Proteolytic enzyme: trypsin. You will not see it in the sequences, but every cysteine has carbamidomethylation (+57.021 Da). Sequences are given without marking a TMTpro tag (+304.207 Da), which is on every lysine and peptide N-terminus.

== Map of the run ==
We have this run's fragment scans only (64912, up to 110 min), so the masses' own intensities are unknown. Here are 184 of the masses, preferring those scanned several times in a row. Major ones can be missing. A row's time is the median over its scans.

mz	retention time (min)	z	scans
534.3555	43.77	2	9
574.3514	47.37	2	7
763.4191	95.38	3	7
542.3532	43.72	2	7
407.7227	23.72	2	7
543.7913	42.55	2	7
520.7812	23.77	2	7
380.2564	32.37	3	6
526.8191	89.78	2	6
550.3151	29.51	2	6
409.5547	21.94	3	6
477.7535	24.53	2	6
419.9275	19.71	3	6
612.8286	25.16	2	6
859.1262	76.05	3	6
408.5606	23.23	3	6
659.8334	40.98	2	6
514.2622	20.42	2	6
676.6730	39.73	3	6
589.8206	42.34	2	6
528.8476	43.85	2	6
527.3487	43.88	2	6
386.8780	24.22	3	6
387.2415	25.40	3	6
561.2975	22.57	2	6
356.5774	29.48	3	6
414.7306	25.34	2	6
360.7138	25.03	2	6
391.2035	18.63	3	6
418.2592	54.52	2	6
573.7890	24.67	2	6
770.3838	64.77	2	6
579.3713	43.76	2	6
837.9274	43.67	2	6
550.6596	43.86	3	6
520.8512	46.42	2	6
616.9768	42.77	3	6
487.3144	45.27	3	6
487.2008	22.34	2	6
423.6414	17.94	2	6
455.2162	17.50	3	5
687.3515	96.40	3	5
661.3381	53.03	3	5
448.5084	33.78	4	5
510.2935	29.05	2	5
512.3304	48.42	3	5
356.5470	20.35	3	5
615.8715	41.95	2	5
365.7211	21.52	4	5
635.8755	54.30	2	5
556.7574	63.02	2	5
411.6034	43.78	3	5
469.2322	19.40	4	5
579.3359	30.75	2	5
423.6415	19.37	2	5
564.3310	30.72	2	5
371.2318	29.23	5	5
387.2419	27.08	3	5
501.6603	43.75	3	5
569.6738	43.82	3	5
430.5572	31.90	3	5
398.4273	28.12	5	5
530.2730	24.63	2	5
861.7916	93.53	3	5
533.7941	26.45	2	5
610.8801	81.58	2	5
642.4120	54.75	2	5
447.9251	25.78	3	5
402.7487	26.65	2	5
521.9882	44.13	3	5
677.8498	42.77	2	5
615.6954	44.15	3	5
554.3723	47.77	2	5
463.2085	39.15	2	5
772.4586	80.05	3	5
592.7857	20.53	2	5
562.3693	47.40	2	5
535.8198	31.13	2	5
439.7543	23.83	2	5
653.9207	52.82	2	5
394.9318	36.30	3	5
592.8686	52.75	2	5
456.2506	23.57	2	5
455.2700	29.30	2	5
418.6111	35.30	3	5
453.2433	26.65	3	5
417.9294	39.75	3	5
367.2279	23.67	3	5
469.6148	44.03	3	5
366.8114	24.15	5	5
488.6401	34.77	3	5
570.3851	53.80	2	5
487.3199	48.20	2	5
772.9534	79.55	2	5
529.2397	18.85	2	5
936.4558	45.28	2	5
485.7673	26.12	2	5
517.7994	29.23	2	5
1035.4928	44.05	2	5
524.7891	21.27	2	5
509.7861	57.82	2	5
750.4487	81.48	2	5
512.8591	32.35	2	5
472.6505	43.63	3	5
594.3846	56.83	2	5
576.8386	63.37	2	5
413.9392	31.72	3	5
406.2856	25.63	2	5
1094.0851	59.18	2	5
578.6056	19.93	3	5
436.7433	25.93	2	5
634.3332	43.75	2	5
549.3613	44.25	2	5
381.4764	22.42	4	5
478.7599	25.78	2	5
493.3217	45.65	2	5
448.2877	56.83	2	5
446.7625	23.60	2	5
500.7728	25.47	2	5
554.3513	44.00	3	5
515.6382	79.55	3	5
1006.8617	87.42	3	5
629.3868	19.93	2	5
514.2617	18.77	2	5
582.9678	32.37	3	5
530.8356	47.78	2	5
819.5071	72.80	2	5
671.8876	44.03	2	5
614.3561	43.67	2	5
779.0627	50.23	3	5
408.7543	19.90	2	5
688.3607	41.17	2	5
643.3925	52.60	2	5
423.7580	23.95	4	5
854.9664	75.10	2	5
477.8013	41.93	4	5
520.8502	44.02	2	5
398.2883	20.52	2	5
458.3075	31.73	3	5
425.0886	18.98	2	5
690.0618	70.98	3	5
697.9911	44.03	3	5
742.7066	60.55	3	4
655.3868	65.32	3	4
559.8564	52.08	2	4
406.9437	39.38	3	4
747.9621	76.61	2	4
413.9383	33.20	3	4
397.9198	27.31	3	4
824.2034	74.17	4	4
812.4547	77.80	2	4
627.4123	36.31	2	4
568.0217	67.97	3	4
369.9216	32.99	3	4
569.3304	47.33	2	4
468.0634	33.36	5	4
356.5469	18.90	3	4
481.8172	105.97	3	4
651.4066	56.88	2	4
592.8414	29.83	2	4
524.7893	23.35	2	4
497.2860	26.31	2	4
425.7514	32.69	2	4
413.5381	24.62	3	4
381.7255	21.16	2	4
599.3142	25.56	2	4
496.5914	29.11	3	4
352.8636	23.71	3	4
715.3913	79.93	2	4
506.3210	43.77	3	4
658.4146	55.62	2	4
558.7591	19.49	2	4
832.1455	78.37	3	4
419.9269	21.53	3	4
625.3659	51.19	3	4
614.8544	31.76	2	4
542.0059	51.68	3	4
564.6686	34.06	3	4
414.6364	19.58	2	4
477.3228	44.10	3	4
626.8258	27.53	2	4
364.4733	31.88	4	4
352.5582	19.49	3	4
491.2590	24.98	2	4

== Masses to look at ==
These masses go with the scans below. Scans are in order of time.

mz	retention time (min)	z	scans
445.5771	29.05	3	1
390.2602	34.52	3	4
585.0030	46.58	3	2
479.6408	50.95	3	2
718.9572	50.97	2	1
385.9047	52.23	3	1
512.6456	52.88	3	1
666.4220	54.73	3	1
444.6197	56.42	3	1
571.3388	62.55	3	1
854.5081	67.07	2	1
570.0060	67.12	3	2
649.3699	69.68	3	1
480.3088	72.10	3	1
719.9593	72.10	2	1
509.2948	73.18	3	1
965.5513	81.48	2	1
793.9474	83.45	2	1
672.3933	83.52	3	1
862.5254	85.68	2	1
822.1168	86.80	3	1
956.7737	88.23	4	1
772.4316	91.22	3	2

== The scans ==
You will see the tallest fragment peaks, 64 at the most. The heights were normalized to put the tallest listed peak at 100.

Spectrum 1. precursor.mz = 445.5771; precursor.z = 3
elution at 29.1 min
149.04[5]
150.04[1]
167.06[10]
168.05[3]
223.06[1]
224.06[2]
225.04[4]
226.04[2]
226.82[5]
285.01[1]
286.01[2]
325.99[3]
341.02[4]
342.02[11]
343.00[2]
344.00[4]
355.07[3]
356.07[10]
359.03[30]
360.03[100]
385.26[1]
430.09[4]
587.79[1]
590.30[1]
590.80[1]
ID: RACEEPIR
Estimated confidence: weak
Competing matches: none close
Fragment ions:
mz,ion
385.26,y3

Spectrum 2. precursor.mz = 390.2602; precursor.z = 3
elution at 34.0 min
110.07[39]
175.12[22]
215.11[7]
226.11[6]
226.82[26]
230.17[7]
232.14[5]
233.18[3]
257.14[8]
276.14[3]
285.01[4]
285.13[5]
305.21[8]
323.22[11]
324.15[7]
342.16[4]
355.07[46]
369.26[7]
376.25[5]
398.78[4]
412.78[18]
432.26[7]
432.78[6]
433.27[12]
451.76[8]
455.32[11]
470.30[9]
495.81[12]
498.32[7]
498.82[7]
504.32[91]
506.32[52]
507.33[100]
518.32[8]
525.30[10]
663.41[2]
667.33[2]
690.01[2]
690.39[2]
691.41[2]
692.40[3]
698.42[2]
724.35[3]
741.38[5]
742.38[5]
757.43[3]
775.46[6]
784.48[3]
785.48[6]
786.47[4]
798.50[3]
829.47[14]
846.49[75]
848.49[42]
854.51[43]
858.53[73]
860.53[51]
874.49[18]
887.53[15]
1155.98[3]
ID: no reliable match

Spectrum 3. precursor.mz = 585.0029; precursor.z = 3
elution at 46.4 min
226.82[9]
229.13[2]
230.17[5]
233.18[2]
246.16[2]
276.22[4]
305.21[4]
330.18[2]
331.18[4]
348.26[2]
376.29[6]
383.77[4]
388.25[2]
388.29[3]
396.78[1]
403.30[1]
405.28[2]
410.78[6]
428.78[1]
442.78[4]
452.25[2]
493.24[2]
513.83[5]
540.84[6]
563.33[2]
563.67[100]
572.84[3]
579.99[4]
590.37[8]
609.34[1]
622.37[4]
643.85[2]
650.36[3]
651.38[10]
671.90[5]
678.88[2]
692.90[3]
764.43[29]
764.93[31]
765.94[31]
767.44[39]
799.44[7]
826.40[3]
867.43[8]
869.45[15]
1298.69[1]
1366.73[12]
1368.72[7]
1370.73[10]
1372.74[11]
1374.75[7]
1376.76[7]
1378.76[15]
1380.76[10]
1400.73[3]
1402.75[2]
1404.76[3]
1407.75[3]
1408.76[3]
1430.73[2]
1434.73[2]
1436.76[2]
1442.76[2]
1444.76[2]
ID: M(+15.99)KPYVYTAR
Estimated confidence: strong
Competing matches: none close
Fragment ions:
mz,ion
229.13,y2-NH3
246.16,y2
305.21,tag ion
330.18,y3-NH3
442.78,b2 2+
452.25,b1
493.24,y4-NH3
563.67,p-CH4SO 3+
572.84,b4 2+
609.34,y5
622.37,b5 2+
651.38,y8 2+
869.45,y7

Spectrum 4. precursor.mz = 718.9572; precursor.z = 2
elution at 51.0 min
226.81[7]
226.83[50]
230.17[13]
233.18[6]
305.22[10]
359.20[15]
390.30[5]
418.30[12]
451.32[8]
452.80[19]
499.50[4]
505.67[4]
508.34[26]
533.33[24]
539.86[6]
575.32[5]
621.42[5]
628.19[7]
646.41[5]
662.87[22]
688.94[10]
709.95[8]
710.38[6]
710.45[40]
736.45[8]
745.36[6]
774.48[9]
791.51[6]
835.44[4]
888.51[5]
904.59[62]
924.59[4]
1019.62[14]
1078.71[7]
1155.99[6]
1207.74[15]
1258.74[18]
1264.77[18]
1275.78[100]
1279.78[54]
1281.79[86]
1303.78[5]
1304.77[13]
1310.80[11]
ID: IDIKPSR
Estimated confidence: moderate
Competing matches: none close
Fragment ions:
mz,ion
305.22,tag ion
359.20,y3
390.30,a1
418.30,b1
452.80,y5 2+
533.33,b2
539.86,b4 2+
646.41,b3
709.95,p-H2O 2+
710.45,p-NH3 2+
774.48,y4-NH3
791.51,y4
904.59,y5
1019.62,y6
1078.71,b4

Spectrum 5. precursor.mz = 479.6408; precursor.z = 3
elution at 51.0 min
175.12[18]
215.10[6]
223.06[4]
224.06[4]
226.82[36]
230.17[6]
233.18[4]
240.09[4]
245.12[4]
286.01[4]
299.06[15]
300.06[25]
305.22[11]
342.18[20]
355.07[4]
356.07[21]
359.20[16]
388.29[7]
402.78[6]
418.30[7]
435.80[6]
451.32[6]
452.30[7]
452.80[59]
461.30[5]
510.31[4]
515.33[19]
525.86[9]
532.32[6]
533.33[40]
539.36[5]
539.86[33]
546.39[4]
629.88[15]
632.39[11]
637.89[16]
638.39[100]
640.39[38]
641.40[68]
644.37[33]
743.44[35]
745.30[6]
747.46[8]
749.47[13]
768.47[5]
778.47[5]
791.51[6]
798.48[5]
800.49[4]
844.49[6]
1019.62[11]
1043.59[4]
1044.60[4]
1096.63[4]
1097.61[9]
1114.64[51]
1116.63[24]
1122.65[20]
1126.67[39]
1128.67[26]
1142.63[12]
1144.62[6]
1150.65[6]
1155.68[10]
ID: IDIKPSR
Estimated confidence: very strong
Competing matches: none close
Fragment ions:
mz,ion
175.12,y1
245.12,y2-NH3
305.22,tag ion
342.18,y3-NH3
359.20,y3
418.30,b1
452.80,y5 2+
510.31,y6 2+
533.33,b2
539.86,b4 2+
791.51,y4
1019.62,y6

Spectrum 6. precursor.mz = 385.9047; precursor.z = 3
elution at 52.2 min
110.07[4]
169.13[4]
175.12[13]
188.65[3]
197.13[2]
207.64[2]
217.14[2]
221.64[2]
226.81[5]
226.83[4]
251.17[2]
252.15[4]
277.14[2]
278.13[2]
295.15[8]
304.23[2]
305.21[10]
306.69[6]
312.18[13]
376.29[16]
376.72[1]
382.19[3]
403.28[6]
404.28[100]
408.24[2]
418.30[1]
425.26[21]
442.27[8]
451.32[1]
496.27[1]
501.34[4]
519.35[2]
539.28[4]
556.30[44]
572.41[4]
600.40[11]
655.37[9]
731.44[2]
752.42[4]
ID: VPVMIHR
Estimated confidence: very strong
Competing matches: none close
Fragment ions:
mz,ion
110.07,Imm-H
169.13,internal PV-CO
175.12,y1
197.13,internal PV
295.15,y2-NH3
305.21,tag ion
312.18,y2
376.29,a1
376.72,y6 2+
382.19,internal MIH
404.28,b1
408.24,y3-NH3
425.26,y3
501.34,b2
539.28,y4-NH3
556.30,y4
572.41,a3
600.40,b3
655.37,y5
731.44,b4
752.42,y6

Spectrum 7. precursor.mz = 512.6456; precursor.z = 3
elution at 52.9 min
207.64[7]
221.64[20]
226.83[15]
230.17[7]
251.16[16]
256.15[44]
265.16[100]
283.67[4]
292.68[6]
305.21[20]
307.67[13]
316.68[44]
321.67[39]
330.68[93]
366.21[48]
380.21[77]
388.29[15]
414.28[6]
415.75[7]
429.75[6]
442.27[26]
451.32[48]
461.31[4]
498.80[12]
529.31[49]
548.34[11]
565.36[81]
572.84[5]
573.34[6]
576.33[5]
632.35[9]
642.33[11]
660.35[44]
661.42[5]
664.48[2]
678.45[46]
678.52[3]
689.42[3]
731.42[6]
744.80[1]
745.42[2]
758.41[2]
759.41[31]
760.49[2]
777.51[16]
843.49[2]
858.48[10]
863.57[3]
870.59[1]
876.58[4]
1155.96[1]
ID: HSMVVLNK
Estimated confidence: very strong
Competing matches: none close
Fragment ions:
mz,ion
221.64,b1 2+
256.15,b2-H2O 2+
265.16,b2 2+
305.21,tag ion
321.67,b3-H2O 2+
330.68,b3 2+
380.21,b4 2+
414.28,a1
429.75,b5 2+
442.27,b1
451.32,y1
529.31,b2
548.34,y2-NH3
565.36,y2
632.35,a3
642.33,b3-H2O
660.35,b3
661.42,y3-NH3
678.45,y3
731.42,a4
759.41,b4
760.49,y4-NH3
777.51,y4
858.48,b5
876.58,y5

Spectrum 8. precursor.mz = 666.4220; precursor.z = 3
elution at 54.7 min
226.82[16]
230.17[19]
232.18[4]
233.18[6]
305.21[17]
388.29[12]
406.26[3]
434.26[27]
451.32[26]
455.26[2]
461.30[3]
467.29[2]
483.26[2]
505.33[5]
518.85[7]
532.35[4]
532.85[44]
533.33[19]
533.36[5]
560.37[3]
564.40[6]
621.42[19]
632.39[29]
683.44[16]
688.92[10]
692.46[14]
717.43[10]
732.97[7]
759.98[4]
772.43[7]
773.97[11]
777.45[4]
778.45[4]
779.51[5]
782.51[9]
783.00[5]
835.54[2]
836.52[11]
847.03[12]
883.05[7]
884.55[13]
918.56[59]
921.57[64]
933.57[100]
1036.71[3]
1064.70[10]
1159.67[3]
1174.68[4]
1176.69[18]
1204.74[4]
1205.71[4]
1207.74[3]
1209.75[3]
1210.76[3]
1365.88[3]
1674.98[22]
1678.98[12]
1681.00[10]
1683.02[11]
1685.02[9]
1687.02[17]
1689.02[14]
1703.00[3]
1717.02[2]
ID: EVVKPGSAGLK
Estimated confidence: very strong
Competing matches: none close
Fragment ions:
mz,ion
305.21,tag ion
406.26,a1
434.26,b1
451.32,y1
467.29,y7 2+
483.26,internal PGSAGL
505.33,a2
532.85,b4 2+
533.33,b2
564.40,y2
621.42,y3
632.39,b3
683.44,y8 2+
688.92,b8 2+
692.46,y4
717.43,b9 2+
732.97,y9 2+
773.97,b10 2+
782.51,y10 2+
836.52,y6
933.57,y7
1064.70,b4
1365.88,y8

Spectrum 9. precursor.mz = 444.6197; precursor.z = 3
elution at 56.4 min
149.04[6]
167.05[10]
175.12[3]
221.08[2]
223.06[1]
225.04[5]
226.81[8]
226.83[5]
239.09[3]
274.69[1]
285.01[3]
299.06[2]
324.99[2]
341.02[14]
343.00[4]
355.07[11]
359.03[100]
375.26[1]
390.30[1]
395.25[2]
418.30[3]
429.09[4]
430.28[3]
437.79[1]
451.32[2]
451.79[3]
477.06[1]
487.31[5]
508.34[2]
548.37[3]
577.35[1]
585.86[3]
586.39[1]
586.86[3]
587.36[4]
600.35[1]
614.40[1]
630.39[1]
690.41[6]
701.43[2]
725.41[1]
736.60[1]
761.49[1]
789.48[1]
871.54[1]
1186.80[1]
ID: RGLASIALAR
Estimated confidence: strong
Competing matches: none close
Fragment ions:
mz,ion
175.12,y1
395.25,b5 2+
430.28,y4
451.79,b6 2+
487.31,b7 2+
614.40,b3-NH3
630.39,y6
701.43,y7
761.49,a5
789.48,b5
871.54,y9

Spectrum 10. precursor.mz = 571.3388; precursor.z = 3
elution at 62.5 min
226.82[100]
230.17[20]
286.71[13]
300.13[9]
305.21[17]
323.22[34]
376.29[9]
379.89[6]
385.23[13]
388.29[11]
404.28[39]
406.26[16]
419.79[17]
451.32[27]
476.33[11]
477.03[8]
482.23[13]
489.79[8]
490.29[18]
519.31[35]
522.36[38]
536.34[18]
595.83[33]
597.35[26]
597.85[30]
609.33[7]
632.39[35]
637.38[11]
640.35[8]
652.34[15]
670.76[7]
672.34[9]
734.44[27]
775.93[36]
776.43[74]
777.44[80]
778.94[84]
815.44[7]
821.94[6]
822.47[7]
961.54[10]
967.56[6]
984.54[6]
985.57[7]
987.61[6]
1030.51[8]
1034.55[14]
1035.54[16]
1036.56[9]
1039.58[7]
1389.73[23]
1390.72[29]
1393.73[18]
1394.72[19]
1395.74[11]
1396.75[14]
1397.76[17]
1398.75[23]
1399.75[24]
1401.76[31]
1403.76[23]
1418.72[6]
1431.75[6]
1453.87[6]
ID: VDW(+3.99)LRPDAK
Estimated confidence: strong
Competing matches: none close
Fragment ions:
mz,ion
305.21,tag ion
376.29,a1
404.28,b1
451.32,y1
489.79,b5 2+
519.31,b2
522.36,y2
595.83,b7 2+
597.35,y7 2+
597.85,y7 2+ iso1
637.38,y3
734.44,y4
822.47,b4
961.54,b5-NH3

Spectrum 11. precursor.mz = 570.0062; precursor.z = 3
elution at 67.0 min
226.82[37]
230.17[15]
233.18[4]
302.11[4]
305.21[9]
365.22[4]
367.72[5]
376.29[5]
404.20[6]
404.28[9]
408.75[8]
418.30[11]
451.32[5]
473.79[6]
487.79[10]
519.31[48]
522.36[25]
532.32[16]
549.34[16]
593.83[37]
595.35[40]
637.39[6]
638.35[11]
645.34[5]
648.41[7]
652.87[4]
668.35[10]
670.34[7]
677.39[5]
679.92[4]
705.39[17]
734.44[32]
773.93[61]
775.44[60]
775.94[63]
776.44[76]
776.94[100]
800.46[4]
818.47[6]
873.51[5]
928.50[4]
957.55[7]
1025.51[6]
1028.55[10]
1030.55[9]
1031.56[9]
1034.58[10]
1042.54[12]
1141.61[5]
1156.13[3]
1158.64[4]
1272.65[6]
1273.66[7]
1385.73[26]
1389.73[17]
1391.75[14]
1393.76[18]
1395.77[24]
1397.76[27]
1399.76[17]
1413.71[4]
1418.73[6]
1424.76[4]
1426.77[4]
Relative to scan 10, this peptide measures about 4.00 Da lighter. Recurring here: scan 10's b1, b2, y1, y2, y3 and y4. Shifted by that mass, divided by the ion's charge: scan 10's b4 to 818.47, b5 2+ to 487.79, b7 2+ to 593.83, y7 2+ to 595.35.
ID: VDWLRPDAK
Estimated confidence: very strong
Competing matches: none close
Fragment ions:
mz,ion
305.21,tag ion
367.72,y4 2+
376.29,a1
404.28,b1
451.32,y1
487.79,b5 2+
519.31,b2
522.36,y2
593.83,b7 2+
595.35,y7 2+
637.39,y3
652.87,y8 2+
677.39,a3
705.39,b3
734.44,y4
800.46,b4-H2O
818.47,b4
873.51,y5-NH3
957.55,b5-NH3

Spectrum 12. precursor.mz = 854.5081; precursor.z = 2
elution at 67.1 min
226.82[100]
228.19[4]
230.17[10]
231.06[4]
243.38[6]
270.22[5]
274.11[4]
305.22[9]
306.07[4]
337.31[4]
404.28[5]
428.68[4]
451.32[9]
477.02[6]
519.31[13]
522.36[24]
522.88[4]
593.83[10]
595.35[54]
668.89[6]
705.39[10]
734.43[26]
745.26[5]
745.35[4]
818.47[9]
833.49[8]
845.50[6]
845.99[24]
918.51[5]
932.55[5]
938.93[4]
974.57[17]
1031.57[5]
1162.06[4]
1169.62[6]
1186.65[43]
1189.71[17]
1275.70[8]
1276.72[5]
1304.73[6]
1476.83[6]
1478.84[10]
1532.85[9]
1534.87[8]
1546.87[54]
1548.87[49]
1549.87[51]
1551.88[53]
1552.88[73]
The same neutral mass as scan 11, at another charge and at about the same time. Shared peaks include that scan's b2, b3, b4, b7 2+, y1, y2, y4 and y7 2+.
ID: VDWLRPDAK
Estimated confidence: very strong
Competing matches: none close
Fragment ions:
mz,ion
305.22,tag ion
404.28,b1
451.32,y1
519.31,b2
522.36,y2
593.83,b7 2+
595.35,y7 2+
705.39,b3
734.43,y4
818.47,b4
845.50,p-H2O 2+
845.99,p-NH3 2+
974.57,b5
1169.62,b7-NH3
1186.65,b7
1189.71,y7
1304.73,y8

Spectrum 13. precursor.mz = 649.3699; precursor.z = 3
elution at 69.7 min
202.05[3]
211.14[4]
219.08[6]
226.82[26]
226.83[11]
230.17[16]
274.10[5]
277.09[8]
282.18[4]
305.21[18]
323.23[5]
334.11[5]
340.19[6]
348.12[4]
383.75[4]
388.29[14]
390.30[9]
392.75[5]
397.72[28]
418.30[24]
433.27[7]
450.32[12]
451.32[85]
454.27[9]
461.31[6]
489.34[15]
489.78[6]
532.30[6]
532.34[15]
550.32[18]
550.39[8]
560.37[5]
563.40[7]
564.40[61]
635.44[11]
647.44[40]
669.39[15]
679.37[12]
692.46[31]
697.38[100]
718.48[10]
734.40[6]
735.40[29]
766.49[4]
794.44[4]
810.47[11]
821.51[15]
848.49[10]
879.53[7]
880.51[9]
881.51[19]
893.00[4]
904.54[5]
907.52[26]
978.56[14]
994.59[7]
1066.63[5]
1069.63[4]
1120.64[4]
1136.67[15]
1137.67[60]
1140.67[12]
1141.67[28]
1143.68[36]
ID: GTSFPIAM(+15.99)EGALK
Estimated confidence: very strong
Competing matches: none close
Fragment ions:
mz,ion
282.18,internal PIA
305.21,tag ion
334.11,internal M(+15.99)EG
348.12,internal AM(+15.99)E
451.32,y1
532.30,b3-H2O
550.32,b3
564.40,y2
635.44,y3
669.39,a4
679.37,b4-H2O
692.46,y4
697.38,b4
794.44,b5
821.51,y5
879.53,a6
904.54,y6-CH4SO
907.52,b6
978.56,b7

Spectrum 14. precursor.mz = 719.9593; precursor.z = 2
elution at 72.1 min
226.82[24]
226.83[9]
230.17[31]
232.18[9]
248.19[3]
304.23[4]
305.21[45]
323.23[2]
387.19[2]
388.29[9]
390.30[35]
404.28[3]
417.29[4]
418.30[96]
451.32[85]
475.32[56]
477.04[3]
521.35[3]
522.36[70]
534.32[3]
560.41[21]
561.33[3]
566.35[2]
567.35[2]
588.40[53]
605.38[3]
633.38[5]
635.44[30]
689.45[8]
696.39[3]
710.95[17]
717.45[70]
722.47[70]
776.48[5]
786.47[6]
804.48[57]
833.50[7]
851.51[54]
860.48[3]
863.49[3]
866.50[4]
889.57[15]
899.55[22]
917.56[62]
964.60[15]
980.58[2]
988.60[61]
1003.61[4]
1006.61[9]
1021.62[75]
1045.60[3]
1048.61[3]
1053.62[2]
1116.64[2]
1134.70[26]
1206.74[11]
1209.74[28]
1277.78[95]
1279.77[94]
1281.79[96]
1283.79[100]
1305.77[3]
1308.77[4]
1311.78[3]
ID: LGIESLAK
Estimated confidence: very strong
Competing matches: none close
Fragment ions:
mz,ion
305.21,tag ion
387.19,internal GIES
390.30,a1
418.30,b1
451.32,y1
475.32,b2
522.36,y2
560.41,a3
588.40,b3
635.44,y3
689.45,a4
710.95,p-H2O 2+
717.45,b4
722.47,y4
776.48,a5
786.47,b5-H2O
804.48,b5
833.50,y5-H2O
851.51,y5
889.57,a6
899.55,b6-H2O
917.56,b6
964.60,y6
988.60,b7
1003.61,y7-H2O
1021.62,y7

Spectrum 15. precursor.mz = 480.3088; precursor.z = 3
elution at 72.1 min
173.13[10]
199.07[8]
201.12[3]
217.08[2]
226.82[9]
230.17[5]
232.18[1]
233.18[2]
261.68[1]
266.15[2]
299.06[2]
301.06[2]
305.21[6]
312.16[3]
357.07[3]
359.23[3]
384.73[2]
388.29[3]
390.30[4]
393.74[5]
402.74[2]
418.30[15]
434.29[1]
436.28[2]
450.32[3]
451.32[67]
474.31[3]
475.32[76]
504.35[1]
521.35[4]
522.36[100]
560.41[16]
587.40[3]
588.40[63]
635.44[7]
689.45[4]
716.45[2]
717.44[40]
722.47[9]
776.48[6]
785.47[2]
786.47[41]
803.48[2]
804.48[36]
The same neutral mass as scan 14, at another charge and at about the same time. Recurring here: scan 14's b2, b3, b4, b5, y1, y2, y3 and y4.
ID: LGIESLAK
Estimated confidence: very strong
Competing matches: none close
Fragment ions:
mz,ion
173.13,internal SL-CO
199.07,internal ES-H2O
201.12,internal SL
217.08,internal ES
261.68,y2 2+
305.21,tag ion
390.30,a1
418.30,b1
434.29,y1-NH3
451.32,y1
475.32,b2
504.35,y2-H2O
522.36,y2
560.41,a3
588.40,b3
635.44,y3
689.45,a4
717.44,b4
722.47,y4
776.48,a5
786.47,b5-H2O
804.48,b5

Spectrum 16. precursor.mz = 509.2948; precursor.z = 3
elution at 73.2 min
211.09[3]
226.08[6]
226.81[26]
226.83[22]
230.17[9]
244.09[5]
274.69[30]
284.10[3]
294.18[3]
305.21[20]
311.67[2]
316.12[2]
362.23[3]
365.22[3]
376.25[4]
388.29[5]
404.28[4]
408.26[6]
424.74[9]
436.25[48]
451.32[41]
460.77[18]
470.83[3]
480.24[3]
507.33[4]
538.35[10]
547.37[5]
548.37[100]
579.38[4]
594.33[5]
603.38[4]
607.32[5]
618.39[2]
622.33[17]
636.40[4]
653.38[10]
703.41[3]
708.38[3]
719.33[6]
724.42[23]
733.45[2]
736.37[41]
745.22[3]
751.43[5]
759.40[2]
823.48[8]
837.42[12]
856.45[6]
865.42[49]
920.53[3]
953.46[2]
ID: MWNELPK
Estimated confidence: very strong
Competing matches: none close
Fragment ions:
mz,ion
226.08,internal NE-H2O
244.09,internal NE
274.69,y2 2+
305.21,tag ion
408.26,a1
436.25,b1
451.32,y1
548.37,y2
594.33,a2
622.33,b2
708.38,a3
736.37,b3
837.42,a4
865.42,b4

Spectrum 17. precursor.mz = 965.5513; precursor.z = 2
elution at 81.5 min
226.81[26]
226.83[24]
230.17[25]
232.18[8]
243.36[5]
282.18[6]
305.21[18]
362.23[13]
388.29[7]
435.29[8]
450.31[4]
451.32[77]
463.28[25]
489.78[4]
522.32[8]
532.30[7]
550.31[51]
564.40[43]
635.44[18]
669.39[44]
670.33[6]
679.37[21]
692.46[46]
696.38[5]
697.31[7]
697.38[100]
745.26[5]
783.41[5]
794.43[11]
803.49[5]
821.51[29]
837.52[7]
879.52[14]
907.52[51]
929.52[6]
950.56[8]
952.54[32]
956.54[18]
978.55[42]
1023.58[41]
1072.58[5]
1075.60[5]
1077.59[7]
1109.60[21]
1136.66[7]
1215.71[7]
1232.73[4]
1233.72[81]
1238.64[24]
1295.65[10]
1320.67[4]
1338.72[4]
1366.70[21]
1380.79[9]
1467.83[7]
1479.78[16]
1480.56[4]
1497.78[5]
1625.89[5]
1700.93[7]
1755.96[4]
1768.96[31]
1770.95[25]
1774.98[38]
Against scan 13, the neutral mass is about 16.00 Da lighter. Recurring here: that scan's b5, b6, b7, y1, y2, y3, y4 and y5.
ID: GTSFPIAMEGALK
Estimated confidence: very strong
Competing matches: none close
Fragment ions:
mz,ion
282.18,internal PIA
305.21,tag ion
362.23,b1
435.29,a2
451.32,y1
463.28,b2
522.32,a3
532.30,b3-H2O
550.31,b3
564.40,y2
635.44,y3
669.39,a4
679.37,b4-H2O
692.46,y4
697.38,b4
794.43,b5
803.49,y5-H2O
821.51,y5
879.52,a6
907.52,b6
950.56,a7
952.54,y6
956.54,p-H2O 2+
978.55,b7
1023.58,y7
1109.60,b8
1136.66,y8
1215.71,y9-H2O
1233.72,y9
1238.64,b9
1295.65,b10
1366.70,b11
1380.79,y10
1467.83,y11
1479.78,b12

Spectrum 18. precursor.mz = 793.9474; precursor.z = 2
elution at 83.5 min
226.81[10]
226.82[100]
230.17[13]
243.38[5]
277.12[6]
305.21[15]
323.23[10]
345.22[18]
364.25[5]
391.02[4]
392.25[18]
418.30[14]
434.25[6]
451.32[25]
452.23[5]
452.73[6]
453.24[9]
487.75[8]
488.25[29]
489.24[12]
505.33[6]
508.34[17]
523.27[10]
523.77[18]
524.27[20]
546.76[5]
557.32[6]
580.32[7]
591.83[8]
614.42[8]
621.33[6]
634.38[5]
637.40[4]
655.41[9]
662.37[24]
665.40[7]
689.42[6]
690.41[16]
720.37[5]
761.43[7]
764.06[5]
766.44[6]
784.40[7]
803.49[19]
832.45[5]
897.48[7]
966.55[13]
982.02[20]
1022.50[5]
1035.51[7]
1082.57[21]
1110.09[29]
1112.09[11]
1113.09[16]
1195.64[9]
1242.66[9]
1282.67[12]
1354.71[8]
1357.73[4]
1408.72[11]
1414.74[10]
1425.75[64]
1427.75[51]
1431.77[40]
ID: SLGQLYFELGR
Estimated confidence: very strong
Competing matches: none close
Fragment ions:
mz,ion
305.21,tag ion
345.22,y3
364.25,a1
392.25,b1
505.33,b2
621.33,y5
690.41,b4
784.40,y6
803.49,b5
897.48,y7
966.55,b6
1082.57,y9
1195.64,y10
1242.66,b8

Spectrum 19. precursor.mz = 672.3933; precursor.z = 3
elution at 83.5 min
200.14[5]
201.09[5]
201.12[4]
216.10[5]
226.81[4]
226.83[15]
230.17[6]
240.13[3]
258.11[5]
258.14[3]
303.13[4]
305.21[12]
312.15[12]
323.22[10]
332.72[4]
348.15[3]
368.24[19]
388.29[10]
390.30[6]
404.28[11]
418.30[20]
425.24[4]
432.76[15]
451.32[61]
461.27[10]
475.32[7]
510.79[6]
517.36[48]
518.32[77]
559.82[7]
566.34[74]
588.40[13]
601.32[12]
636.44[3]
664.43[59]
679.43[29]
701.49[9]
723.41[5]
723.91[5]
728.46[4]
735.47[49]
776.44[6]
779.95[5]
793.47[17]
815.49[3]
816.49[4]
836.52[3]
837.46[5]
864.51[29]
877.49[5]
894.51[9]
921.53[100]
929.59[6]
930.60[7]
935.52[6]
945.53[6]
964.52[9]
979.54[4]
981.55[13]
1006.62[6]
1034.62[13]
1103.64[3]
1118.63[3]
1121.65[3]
ID: LVFAEGISTNLDK
Estimated confidence: very strong
Competing matches: none close
Fragment ions:
mz,ion
201.09,internal AE
201.12,internal IS
216.10,internal TN
240.13,internal GIS-H2O
258.11,internal AEG
258.14,internal GIS
303.13,internal STN
305.21,tag ion
348.15,internal FAE
390.30,a1
418.30,b1
451.32,y1
517.36,b2
566.34,y2
636.44,a3
664.43,b3
679.43,y3
735.47,b4
776.44,y4-NH3
793.47,y4
836.52,a5
864.51,b5
877.49,y5-NH3
894.51,y5
921.53,b6
964.52,y6-NH3
981.55,y6
1006.62,a7
1034.62,b7
1103.64,b8-H2O
1121.65,b8

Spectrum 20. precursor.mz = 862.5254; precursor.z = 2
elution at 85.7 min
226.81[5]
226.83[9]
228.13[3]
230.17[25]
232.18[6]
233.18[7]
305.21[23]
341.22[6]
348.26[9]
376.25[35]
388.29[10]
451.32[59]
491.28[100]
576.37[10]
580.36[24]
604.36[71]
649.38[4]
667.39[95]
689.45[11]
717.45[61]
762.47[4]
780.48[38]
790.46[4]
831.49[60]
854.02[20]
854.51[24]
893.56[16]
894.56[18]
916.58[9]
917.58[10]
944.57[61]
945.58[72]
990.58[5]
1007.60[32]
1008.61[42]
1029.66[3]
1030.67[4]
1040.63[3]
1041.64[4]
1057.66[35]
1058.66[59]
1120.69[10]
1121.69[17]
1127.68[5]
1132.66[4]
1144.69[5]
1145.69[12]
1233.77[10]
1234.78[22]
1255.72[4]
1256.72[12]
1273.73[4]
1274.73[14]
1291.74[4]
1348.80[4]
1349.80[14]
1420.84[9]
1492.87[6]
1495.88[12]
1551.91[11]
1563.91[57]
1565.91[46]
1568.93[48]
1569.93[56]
ID: ADLINLISEK
Estimated confidence: very strong
Competing matches: none close
Fragment ions:
mz,ion
228.13,internal IN
305.21,tag ion
341.22,internal LIN
348.26,a1
376.25,b1
451.32,y1
491.28,b2
576.37,a3
580.36,y2
604.36,b3
649.38,y3-H2O
667.39,y3
689.45,a4
717.45,b4
762.47,y4-H2O
780.48,y4
831.49,b5
893.56,y5
894.56,y5 iso1
916.58,a6
917.58,a6 iso1
944.57,b6
945.58,b6 iso1
990.58,y6-NH3
1007.60,y6
1029.66,a7
1040.63,b7-NH3
1041.64,b7-NH3 iso1
1057.66,b7
1120.69,y7
1144.69,b8
1233.77,y8
1255.72,b9-H2O
1273.73,b9
1348.80,y9

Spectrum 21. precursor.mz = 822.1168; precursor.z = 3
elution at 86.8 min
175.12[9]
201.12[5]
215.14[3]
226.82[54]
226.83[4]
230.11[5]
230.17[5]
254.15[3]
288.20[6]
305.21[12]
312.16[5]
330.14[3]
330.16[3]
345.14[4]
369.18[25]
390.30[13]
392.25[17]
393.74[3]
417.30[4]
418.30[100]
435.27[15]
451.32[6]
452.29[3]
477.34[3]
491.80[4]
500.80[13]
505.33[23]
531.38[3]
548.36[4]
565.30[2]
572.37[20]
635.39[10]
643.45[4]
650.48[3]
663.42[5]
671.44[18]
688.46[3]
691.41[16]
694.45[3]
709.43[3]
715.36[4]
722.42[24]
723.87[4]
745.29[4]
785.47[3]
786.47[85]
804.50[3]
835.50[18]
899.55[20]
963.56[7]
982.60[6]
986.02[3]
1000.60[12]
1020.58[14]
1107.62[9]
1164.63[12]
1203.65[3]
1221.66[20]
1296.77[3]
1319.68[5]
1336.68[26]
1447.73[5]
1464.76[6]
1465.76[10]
ID: LPGVDITQN(+0.98)GGSGQLSSIFIR
Estimated confidence: strong
Competing matches: none close
Fragment ions:
mz,ion
175.12,y1
201.12,internal LS
215.14,internal IT
230.11,internal TQ
254.15,internal PGV
288.20,y2
305.21,tag ion
312.16,internal DIT-H2O
330.14,internal GSGQ
330.16,internal DIT
345.14,internal TQN(+0.98)
369.18,internal PGVD
390.30,a1
418.30,b1
435.27,y3
548.36,y4
572.37,b3
635.39,y5
643.45,a4
671.44,b4
722.42,y6
723.87,y14-H2O 2+
786.47,b5
835.50,y7
899.55,b6
963.56,y8
982.60,b7-H2O
1000.60,b7
1020.58,y9
1107.62,y10
1164.63,y11
1203.65,y12-H2O
1221.66,y12
1336.68,y13
1464.76,y14
1465.76,y14 iso1

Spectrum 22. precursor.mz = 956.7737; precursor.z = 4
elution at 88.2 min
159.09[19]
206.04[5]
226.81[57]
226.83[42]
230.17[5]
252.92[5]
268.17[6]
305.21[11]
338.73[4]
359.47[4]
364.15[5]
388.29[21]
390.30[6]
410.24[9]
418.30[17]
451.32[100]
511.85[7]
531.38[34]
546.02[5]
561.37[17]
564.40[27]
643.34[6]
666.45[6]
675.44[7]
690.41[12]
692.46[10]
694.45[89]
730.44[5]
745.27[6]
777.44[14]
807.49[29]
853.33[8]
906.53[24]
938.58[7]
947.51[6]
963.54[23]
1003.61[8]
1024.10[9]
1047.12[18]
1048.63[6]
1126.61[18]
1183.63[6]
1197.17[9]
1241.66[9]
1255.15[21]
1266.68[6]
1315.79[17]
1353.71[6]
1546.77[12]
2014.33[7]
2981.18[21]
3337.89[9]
ID: LLYPDGYGTFDWSEGAKPVAAAVDQIK
Estimated confidence: very strong
Competing matches: none close
Fragment ions:
mz,ion
159.09,Imm-W
268.17,internal PVA
305.21,tag ion
364.15,internal TFD
390.30,a1
410.24,internal PVAAA
418.30,b1
451.32,y1
531.38,b2
561.37,internal GAK
564.40,y2
666.45,a3
675.44,y3-NH3
690.41,internal EGAK
692.46,y3
694.45,b3
807.49,y4
906.53,b5
938.58,y13 2+
963.54,b6
1048.63,y7
1126.61,b7
1183.63,b8
1197.17,y17 2+
1255.15,b17 2+
1266.68,b9-H2O
1315.79,y10
1546.77,b11

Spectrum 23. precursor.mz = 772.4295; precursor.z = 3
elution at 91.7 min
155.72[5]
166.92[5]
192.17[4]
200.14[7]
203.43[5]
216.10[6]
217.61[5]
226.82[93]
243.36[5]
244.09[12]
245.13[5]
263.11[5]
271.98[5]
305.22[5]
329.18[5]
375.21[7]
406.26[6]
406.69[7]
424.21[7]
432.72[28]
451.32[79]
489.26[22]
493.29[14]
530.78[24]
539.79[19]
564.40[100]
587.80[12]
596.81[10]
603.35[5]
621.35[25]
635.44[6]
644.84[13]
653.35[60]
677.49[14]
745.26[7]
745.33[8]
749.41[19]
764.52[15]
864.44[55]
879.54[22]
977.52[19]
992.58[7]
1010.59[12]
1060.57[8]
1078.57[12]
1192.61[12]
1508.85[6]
ID: TSQQDLTNLMDSLLK
Estimated confidence: very strong
Competing matches: none close
Fragment ions:
mz,ion
216.10,internal SQ
244.09,internal QD
245.13,internal LM
329.18,internal LTN
406.26,b1
451.32,y1
493.29,b2
564.40,y2
621.35,b3
677.49,y3
749.41,b4
764.52,y4
864.44,b5
879.54,y5
977.52,b6
992.58,y6-H2O
1010.59,y6
1078.57,b7
1192.61,b8

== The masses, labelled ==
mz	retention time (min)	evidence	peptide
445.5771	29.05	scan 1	RACEEPIR (only a guess)
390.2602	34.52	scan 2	unknown
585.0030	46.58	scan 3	M(+15.99)KPYVYTAR
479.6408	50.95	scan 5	IDIKPSR
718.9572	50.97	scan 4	IDIKPSR (uncertain)
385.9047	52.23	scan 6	VPVMIHR
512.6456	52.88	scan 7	HSMVVLNK
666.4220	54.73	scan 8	EVVKPGSAGLK
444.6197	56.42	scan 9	RGLASIALAR
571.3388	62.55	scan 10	VDW(+3.99)LRPDAK
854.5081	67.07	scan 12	VDWLRPDAK
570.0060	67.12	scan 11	VDWLRPDAK
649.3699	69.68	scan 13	GTSFPIAM(+15.99)EGALK
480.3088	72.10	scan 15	LGIESLAK
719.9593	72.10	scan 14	LGIESLAK
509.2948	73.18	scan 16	MWNELPK
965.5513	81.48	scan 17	GTSFPIAMEGALK
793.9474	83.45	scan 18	SLGQLYFELGR
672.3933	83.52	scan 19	LVFAEGISTNLDK
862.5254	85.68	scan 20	ADLINLISEK
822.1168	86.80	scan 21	LPGVDITQN(+0.98)GGSGQLSSIFIR
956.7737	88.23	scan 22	LLYPDGYGTFDWSEGAKPVAAAVDQIK
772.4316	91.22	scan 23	TSQQDLTNLMDSLLK